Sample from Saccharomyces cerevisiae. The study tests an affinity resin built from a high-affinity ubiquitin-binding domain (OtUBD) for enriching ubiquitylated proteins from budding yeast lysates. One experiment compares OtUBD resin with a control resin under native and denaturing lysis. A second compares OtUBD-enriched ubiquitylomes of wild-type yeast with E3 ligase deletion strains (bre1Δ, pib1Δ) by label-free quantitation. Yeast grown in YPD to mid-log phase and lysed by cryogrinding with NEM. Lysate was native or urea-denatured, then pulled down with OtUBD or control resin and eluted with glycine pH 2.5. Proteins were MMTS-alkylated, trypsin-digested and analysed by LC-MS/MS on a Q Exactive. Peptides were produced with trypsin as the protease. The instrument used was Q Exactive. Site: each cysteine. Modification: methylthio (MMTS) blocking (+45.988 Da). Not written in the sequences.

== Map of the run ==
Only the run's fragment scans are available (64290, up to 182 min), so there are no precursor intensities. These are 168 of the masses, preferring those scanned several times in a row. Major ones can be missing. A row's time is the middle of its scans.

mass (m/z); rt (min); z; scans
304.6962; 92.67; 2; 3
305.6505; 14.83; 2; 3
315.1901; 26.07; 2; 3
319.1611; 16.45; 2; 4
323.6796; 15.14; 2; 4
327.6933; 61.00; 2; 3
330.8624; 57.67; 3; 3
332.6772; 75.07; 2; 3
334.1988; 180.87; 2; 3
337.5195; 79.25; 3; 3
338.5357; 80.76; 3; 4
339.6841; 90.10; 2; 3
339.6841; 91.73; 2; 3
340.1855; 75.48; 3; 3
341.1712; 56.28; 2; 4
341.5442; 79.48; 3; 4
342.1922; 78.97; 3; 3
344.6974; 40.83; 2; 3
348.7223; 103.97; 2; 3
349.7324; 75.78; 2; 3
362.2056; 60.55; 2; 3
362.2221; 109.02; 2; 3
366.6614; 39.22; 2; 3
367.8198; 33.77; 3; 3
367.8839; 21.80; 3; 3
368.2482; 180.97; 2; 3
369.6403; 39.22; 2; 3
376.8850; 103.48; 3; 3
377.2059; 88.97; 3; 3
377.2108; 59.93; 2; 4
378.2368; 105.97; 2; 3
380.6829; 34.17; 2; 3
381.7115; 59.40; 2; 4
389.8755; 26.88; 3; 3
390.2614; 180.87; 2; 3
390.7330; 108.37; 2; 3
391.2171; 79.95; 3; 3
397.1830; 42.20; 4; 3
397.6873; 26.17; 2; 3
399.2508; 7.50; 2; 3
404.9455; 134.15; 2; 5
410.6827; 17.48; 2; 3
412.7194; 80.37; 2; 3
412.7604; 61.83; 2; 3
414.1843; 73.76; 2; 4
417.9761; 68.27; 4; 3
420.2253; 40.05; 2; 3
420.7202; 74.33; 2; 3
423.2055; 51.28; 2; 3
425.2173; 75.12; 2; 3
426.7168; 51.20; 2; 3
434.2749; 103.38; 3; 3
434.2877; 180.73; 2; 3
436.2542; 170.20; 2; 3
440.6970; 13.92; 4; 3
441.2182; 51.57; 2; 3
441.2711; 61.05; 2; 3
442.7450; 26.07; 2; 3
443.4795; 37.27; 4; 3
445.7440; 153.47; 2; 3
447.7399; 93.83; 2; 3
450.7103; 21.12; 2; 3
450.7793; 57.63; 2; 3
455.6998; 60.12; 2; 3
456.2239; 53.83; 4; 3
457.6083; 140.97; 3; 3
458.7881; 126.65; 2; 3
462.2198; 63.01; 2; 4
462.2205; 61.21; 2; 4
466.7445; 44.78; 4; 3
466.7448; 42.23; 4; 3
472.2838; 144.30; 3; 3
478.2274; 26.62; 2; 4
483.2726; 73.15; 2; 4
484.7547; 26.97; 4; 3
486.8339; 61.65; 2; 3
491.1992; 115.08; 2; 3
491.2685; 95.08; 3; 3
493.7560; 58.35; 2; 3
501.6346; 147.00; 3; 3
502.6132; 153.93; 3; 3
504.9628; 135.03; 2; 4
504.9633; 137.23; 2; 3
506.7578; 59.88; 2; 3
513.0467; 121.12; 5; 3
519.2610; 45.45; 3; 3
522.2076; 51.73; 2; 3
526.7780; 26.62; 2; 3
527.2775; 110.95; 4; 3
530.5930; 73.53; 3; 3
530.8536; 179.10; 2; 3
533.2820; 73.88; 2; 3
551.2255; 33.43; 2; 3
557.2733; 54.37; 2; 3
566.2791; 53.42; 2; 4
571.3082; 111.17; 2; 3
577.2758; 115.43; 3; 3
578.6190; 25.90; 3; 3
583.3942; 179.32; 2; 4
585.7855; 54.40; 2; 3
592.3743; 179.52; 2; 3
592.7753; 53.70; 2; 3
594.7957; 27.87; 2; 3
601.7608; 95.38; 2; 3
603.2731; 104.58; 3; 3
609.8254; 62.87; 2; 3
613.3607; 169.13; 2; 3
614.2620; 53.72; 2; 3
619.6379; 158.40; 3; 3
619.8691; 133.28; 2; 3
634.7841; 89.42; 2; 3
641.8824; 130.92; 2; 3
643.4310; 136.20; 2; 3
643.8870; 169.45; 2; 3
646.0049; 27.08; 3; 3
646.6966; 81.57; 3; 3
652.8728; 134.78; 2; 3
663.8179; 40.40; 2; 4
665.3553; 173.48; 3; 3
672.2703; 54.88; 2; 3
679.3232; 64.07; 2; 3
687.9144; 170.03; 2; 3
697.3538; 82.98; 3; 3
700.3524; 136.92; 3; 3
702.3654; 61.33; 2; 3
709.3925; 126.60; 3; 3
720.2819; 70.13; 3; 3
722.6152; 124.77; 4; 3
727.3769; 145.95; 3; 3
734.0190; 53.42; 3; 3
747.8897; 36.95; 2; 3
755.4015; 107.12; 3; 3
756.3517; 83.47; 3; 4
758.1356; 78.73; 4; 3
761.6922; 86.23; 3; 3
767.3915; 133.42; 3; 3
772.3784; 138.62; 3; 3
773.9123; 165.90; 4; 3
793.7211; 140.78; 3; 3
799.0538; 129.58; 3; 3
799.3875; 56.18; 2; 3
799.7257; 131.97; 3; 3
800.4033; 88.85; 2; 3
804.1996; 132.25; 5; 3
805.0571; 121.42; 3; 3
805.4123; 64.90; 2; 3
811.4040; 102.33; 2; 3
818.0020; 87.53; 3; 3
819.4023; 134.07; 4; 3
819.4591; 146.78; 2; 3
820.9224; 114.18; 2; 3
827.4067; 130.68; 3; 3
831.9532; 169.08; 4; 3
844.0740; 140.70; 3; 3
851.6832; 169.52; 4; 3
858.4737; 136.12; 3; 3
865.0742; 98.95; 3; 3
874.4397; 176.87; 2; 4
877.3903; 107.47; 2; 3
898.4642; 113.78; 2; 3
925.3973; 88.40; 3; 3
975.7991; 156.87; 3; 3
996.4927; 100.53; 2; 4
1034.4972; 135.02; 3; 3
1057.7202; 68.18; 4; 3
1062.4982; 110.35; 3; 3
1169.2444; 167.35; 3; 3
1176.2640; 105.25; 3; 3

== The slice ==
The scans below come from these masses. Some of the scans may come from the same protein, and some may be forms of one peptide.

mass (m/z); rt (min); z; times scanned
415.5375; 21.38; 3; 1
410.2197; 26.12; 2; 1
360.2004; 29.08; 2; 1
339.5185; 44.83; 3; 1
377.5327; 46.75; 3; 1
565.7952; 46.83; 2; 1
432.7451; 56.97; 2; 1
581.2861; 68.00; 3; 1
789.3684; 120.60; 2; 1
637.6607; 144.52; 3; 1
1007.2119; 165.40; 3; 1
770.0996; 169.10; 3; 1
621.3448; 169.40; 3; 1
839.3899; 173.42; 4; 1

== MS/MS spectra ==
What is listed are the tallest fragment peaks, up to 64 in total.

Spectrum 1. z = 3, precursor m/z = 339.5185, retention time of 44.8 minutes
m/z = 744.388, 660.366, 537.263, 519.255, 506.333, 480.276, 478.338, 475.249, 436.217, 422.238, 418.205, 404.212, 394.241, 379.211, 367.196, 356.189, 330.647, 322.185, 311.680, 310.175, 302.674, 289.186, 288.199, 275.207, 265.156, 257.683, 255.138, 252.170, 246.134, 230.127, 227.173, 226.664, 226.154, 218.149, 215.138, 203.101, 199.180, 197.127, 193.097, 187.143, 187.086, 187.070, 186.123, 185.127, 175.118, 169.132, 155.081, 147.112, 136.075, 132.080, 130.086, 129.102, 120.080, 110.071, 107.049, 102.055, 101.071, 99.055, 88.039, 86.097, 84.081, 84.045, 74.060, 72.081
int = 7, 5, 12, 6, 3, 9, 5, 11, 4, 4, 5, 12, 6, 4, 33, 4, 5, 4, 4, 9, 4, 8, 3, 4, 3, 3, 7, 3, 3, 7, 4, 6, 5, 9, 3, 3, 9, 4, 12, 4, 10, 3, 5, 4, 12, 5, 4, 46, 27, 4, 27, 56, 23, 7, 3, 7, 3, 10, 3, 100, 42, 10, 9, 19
Fragment assignments:
74.060,y1^2+
84.081,imm(K-NH3)
86.097,imm(L/I)
129.102,y1-H2O
130.086,y1-NH3
136.075,imm(Y)
147.112,y1
186.123,internal GK
187.143,internal TL-CO
197.127,internal TL-H2O
215.138,internal TL
310.175,y2
367.196,y3
418.205,b4-H2O
436.217,b4
480.276,y4
519.255,b5-H2O
537.263,b5
744.388,y6
Sequences that fit: {"SGKYTLGYK": "99%"}

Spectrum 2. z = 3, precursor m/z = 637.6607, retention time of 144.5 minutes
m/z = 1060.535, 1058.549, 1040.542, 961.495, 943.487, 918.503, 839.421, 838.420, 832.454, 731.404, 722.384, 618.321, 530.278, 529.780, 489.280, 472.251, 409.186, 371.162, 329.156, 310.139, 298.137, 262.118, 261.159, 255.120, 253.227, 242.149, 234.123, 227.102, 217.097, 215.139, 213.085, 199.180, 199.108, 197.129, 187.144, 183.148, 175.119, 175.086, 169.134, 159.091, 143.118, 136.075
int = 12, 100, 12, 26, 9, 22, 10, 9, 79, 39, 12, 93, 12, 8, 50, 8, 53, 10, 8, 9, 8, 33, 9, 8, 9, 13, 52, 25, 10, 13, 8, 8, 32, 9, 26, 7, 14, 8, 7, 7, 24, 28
Fragment assignments: none made
Sequences that fit: no confident match
Some peaks fit a peptide that may have been co-isolated: NFFLQTTPETLESNLR (3+, m/z 637.33): y1 175.119, b2 262.118, b3 409.186, y4 489.280, y5 618.321, y6 731.404, y7 832.454, y8 961.495, y9 1058.549

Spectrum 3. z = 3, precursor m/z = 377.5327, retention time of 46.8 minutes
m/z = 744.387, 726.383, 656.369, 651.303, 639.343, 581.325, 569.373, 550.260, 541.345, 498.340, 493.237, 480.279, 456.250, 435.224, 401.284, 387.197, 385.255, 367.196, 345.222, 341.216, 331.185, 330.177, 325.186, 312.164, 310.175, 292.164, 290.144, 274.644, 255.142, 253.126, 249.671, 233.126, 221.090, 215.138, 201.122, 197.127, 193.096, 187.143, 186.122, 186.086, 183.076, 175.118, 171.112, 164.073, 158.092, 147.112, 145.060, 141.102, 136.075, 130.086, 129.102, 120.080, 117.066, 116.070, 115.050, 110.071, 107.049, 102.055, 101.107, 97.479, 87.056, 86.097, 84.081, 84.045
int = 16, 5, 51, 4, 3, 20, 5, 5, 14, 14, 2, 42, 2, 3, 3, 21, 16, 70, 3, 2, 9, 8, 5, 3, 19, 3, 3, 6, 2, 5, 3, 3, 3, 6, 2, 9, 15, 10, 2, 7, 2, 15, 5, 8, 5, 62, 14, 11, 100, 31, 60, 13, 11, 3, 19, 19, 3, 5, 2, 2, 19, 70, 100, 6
Against scan 1, the neutral mass is about 114.04 Da heavier. Recurring here: scan 1's y1, y2, y3, y4 and y6. Moved by the same mass: that scan's b4 to 550.260, b5 to 651.303.
Fragment assignments:
84.081,imm(K-NH3)
86.097,imm(L/I)
101.107,imm(K)
117.066,a2
129.102,y1-H2O
130.086,y1-NH3
136.075,imm(Y)
145.060,b2
147.112,y1
171.112,internal LG
187.143,internal TL-CO
193.096,internal GY-CO
197.127,internal TL-H2O
215.138,internal TL
221.090,internal GY
292.164,y2-H2O
310.175,y2
367.196,y3
387.197,b3
435.224,internal YTLG
480.279,y4
550.260,b4
581.325,y5
651.303,b5
726.383,y6-H2O
744.387,y6
Sequences that fit: {"SGK[GG]YTLGYK": "90%"}

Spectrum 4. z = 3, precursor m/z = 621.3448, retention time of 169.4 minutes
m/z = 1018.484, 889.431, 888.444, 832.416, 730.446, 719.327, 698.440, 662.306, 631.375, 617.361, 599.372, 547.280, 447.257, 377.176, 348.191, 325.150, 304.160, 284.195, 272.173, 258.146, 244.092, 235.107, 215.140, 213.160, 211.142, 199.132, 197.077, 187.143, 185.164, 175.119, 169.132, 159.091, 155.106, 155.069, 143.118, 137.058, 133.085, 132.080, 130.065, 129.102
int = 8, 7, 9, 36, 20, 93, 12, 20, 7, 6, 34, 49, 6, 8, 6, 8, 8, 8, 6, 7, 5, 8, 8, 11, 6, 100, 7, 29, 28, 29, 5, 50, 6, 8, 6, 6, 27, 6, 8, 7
Fragment assignments:
159.091,imm(W)
175.119,y1
185.164,a2
213.160,b2
235.107,internal AY
258.146,internal GLS
284.195,b3
348.191,internal LAY
377.176,y3
447.257,b4
547.280,y5
662.306,y6
719.327,y7
730.446,b7
832.416,y8
1018.484,y9
Sequences that fit: {"VLAYLLGLWIGDGLSDR as its M+1 isotope": "99%"}

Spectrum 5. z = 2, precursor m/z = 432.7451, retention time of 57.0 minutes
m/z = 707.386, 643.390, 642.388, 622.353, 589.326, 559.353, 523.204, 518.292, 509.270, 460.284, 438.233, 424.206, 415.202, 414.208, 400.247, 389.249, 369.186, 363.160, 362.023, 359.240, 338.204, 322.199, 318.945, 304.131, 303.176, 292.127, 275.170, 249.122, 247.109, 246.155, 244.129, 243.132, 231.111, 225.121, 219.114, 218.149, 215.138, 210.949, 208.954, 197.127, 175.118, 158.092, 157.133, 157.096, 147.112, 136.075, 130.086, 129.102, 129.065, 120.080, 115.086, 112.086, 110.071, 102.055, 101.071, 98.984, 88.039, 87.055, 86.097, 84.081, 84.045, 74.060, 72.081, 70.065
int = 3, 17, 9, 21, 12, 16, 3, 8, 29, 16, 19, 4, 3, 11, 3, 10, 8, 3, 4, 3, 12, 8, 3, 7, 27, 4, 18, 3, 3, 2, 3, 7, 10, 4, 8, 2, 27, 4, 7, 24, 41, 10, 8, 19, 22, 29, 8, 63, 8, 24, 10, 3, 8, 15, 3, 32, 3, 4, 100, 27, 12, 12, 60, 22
Fragment assignments:
84.045,imm(E-H2O)
84.081,imm(K-NH3)
86.097,imm(L/I)
102.055,a1
129.102,y1-H2O
130.086,y1-NH3
136.075,imm(Y)
147.112,y1
215.138,a2
218.149,y2
225.121,b2-H2O
243.132,b2
275.170,y3
292.127,internal AYG
338.204,b3-H2O
438.233,y4
509.270,y5
622.353,y6
Sequences that fit: {"EILAYGAK": "99%"}

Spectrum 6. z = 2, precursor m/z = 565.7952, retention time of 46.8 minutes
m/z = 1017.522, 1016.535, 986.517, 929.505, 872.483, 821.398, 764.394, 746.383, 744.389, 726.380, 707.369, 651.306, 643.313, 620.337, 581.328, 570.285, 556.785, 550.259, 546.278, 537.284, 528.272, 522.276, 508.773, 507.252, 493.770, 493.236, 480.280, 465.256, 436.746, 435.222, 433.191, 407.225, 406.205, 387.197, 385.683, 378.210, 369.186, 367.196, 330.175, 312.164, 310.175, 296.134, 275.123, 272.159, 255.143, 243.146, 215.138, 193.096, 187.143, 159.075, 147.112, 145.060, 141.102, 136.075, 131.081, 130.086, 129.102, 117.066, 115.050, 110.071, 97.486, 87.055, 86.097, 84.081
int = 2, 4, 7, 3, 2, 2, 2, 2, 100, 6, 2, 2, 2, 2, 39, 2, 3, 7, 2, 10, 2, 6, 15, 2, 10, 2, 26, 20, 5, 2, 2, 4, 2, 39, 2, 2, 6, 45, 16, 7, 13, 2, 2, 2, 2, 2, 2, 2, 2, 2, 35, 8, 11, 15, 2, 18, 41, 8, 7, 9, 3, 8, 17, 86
The same neutral mass as scan 3, at another charge and at about the same time. Shared peaks include that scan's b4, b5, y1, y2, y3, y4, y5 and y6.
Fragment assignments:
84.081,imm(K-NH3)
86.097,imm(L/I)
117.066,a2
129.102,y1-H2O
130.086,y1-NH3
136.075,imm(Y)
145.060,b2
147.112,y1
187.143,internal TL-CO
215.138,internal TL
272.159,internal TLG
310.175,y2
367.196,y3
369.186,b3-H2O
378.210,internal K[GG]Y-CO
387.197,b3
406.205,internal K[GG]Y
435.222,internal YTLG
480.280,y4
493.770,y7^2+
507.252,internal K[GG]YT
522.276,y8^2+
550.259,b4
556.785,prec-H2O^2+
581.328,y5
620.337,internal K[GG]YTL
651.306,b5
726.380,y6-H2O
744.389,y6
746.383,b6-H2O
764.394,b6
986.517,y7
Sequences that fit: {"SGK[GG]YTLGYK": "85%"}

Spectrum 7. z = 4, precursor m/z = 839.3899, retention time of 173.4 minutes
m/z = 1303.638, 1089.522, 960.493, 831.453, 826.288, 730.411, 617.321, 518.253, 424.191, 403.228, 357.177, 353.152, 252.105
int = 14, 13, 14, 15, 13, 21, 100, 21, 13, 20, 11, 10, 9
Fragment assignments:
252.105,b2
353.152,b3
357.177,internal IQD
403.228,y3
424.191,b4
518.253,y4
617.321,y5
730.411,y6
826.288,b8
831.453,y7
960.493,y8
1089.522,y9
1303.638,y11
Sequences that fit: {"HNTAGDDDQEEEIQDILKDVEETIVDLDR": "90%"}

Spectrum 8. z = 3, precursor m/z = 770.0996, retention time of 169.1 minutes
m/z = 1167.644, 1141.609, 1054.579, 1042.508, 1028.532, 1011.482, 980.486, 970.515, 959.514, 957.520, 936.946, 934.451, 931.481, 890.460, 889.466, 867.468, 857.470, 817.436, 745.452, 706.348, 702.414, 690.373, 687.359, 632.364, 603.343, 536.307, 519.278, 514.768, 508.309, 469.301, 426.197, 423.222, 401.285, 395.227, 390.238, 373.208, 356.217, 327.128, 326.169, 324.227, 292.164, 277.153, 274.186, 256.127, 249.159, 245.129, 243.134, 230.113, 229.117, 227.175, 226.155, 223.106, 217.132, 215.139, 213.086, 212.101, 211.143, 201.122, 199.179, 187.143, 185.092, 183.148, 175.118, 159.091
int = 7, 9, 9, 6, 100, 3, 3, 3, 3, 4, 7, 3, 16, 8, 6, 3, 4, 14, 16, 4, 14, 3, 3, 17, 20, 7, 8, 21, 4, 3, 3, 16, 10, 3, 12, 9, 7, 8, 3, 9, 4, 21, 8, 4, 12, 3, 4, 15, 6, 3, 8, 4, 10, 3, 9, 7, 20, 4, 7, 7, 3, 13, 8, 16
Fragment assignments:
175.118,y1
183.148,internal LP-CO
185.092,internal PD-CO
199.179,internal LL-CO
201.122,internal DI-CO
211.143,internal LP
212.101,internal PN
213.086,internal PD
215.139,internal LE-CO
227.175,internal LL
229.117,internal DI
243.134,internal LE
249.159,a2
277.153,b2
324.227,internal PLI
326.169,internal LPD
327.128,internal PND
356.217,internal LLE
390.238,b3
401.285,y3
423.222,internal LPDP
426.197,internal PNDV
469.301,internal LLEL
514.768,y9^2+
519.278,internal YLLE
536.307,internal PDPLI
603.343,y5
632.364,b5
702.414,y6
745.452,b6
817.436,y7
931.481,y8
957.520,b8
1028.532,y9
1054.579,b9
1141.609,y10
1167.644,b10
Sequences that fit: {"IYLLELPDPLIPNDVSDILR": "99%"}

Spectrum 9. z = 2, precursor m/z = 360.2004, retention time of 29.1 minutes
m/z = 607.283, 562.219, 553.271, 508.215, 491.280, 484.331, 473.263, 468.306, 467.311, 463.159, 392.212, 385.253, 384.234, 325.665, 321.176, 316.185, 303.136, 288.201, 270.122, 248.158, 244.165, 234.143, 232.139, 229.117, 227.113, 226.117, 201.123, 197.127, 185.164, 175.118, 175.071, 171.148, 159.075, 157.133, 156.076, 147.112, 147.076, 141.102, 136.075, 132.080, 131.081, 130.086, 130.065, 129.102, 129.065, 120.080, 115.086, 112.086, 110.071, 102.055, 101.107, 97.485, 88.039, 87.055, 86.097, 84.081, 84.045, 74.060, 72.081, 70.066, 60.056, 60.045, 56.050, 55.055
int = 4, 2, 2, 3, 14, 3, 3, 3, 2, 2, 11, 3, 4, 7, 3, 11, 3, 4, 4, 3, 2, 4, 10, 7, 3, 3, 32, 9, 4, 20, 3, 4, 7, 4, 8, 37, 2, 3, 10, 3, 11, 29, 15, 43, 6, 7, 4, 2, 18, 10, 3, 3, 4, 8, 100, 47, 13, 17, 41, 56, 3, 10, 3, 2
Fragment assignments:
60.045,imm(S)
72.081,imm(V)
84.081,imm(K-NH3)
86.097,imm(L/I)
88.039,a1
101.107,imm(K)
129.102,y1-H2O
130.086,y1-NH3
147.112,y1
201.123,a2
229.117,b2
234.143,y2
321.176,y3
392.212,y4
491.280,y5
Sequences that fit: {"DLVASSK": "95%"}

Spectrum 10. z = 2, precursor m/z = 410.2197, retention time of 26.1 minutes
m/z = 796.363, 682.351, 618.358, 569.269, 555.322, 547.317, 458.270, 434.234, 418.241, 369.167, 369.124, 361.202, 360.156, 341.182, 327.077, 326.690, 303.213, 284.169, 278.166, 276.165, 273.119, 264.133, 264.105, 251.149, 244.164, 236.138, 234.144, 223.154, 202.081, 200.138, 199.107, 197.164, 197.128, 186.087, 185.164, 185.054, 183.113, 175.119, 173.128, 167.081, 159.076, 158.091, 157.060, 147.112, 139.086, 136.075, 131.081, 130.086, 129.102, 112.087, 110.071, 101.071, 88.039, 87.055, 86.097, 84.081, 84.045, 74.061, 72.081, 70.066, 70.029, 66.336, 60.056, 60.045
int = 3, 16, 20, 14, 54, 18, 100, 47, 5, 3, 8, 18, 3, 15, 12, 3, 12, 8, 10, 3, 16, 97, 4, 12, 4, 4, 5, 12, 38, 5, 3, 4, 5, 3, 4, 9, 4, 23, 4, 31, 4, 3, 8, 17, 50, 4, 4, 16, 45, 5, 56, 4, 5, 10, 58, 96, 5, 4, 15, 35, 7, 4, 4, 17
Fragment assignments:
60.045,a1
74.061,imm(T)
86.097,imm(L/I)
87.055,imm(N)
112.087,imm(R-NH3)
158.091,y1-NH3
175.119,y1
185.054,b2-NH3
202.081,b2
273.119,b3
434.234,y4
547.317,y5
618.358,y6
Sequences that fit: {"SNAISTAR": "95%"}

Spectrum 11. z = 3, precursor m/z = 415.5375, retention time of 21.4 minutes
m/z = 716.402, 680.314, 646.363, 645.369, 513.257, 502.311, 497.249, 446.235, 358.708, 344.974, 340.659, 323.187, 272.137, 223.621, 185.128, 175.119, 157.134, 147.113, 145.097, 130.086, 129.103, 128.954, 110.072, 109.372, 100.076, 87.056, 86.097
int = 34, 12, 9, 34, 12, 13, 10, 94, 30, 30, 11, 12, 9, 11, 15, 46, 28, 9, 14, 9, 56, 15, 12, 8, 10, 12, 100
Fragment assignments:
87.056,imm(N)
175.119,y1
223.621,y4^2+
272.137,b2
340.659,b7-H2O^2+
446.235,y4
497.249,b5
680.314,b7-H2O
Sequences that fit: {"DRPGANSTPSSR": "90%"}

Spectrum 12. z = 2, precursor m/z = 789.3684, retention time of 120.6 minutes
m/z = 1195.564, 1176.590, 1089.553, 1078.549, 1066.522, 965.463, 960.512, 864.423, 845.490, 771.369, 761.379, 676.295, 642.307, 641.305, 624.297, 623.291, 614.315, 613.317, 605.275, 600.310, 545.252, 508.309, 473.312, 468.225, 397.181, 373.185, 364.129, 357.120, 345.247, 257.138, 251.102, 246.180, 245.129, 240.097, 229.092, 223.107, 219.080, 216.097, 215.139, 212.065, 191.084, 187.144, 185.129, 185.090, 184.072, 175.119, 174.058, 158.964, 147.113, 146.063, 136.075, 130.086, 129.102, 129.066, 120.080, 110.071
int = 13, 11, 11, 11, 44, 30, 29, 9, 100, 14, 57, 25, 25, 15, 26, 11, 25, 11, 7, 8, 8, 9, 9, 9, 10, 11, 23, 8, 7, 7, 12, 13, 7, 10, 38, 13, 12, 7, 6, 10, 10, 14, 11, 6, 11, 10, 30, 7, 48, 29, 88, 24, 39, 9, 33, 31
Fragment assignments:
120.080,imm(F)
129.102,y1-H2O
130.086,y1-NH3
146.063,a1
147.113,y1
174.058,b1
246.180,y2
345.247,y3
373.185,internal PFQ
473.312,y4
600.310,internal PFQQV
845.490,y7
960.512,y8
1089.553,y9
1176.590,y10
Sequences that fit: {"[Acetyl]-MNNSEDPFQQVVK": "99%"}

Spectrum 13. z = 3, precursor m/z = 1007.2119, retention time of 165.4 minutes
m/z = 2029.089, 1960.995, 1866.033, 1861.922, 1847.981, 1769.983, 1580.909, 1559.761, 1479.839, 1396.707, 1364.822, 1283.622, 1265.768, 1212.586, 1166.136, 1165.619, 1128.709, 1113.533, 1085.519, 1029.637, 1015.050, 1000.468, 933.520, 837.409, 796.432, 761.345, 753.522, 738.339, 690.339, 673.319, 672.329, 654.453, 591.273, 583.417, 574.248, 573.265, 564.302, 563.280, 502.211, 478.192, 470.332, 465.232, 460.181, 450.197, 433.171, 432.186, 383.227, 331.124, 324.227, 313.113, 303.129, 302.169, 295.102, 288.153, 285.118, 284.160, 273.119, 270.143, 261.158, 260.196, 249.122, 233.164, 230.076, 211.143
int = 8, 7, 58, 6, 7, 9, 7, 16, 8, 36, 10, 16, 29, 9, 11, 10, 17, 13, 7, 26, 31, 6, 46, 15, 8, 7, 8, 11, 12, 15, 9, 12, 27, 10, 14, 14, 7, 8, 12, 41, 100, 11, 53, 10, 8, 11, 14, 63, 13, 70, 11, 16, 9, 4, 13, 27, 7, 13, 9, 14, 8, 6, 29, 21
Fragment assignments:
211.143,internal LP
230.076,b2
233.164,internal FI-CO
249.122,internal TF
260.196,y2
261.158,internal FI
270.143,internal VST-H2O
284.160,internal STL-H2O
288.153,internal VST
302.169,internal STL
303.129,a3
313.113,b3-H2O
324.227,internal LPL
331.124,b3
450.197,a4
460.181,b4-H2O
465.232,internal STLY
470.332,y4
478.192,b4
502.211,internal PTSTD
563.280,a5
573.265,b5-H2O
574.248,b5-NH3
583.417,y5
591.273,b5
654.453,y6
672.329,b6-H2O
673.319,b6-NH3
690.339,b6
753.522,y7
933.520,y17^2+
1015.050,y18^2+
1029.637,y9
1128.709,y10
1165.619,y21^2+
1265.768,y11
1364.822,y12
1479.839,y13
1580.909,y14
1866.033,y17
2029.089,y18
Sequences that fit: {"DNTFIVSTLYPTSTDVHVFEVALPLIK": "90%"}

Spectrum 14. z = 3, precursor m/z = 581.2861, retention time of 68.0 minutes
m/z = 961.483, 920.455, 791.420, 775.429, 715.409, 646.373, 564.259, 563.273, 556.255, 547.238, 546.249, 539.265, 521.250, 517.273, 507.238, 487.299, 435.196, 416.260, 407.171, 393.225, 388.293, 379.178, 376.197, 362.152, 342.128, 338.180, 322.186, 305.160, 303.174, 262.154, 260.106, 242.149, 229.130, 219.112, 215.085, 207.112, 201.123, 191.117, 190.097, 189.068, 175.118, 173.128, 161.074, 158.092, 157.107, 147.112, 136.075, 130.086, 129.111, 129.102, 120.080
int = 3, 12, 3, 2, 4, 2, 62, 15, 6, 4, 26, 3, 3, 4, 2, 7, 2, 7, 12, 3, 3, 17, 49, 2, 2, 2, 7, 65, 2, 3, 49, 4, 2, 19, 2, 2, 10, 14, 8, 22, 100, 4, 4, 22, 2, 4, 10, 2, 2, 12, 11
Fragment assignments: none made
Sequences that fit: not identified

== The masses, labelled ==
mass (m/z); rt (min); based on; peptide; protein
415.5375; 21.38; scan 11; DRPGANSTPSSR; PKH3
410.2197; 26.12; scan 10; SNAISTAR; SYF1
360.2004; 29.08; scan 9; DLVASSK; ARC1
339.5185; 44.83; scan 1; SGKYTLGYK; RPL30
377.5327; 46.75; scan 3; SGK[GG]YTLGYK; RPL30
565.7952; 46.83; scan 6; SGK[GG]YTLGYK; RPL30
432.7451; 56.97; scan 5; EILAYGAK; SYF1
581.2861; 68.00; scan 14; unassigned; -
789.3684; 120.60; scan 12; [Acetyl]-MNNSEDPFQQVVK; TLG1
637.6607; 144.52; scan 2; unassigned; -
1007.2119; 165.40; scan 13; DNTFIVSTLYPTSTDVHVFEVALPLIK; ARC1
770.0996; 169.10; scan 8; IYLLELPDPLIPNDVSDILR; RGD2
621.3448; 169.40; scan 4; VLAYLLGLWIGDGLSDR as its M+1 isotope; VMA1
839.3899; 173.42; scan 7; HNTAGDDDQEEEIQDILKDVEETIVDLDR; TLG1

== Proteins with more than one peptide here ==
- Scans 5 and 10: 2 peptides of Pre-mRNA-splicing factor SYF1 (SYF1, Q04048). These scans cover residues 460-467 and 763-770 of its 859 residues.
- Scans 7 and 12: 2 peptides of t-SNARE affecting a late Golgi compartment protein 1 (TLG1, Q03322). These scans cover residues 1-13 and 29-57 of its 224 residues.
- Scans 9 and 13: 2 peptides of tRNA-aminoacylation cofactor ARC1 (ARC1, P46672). These scans cover residues 53-86 of its 376 residues.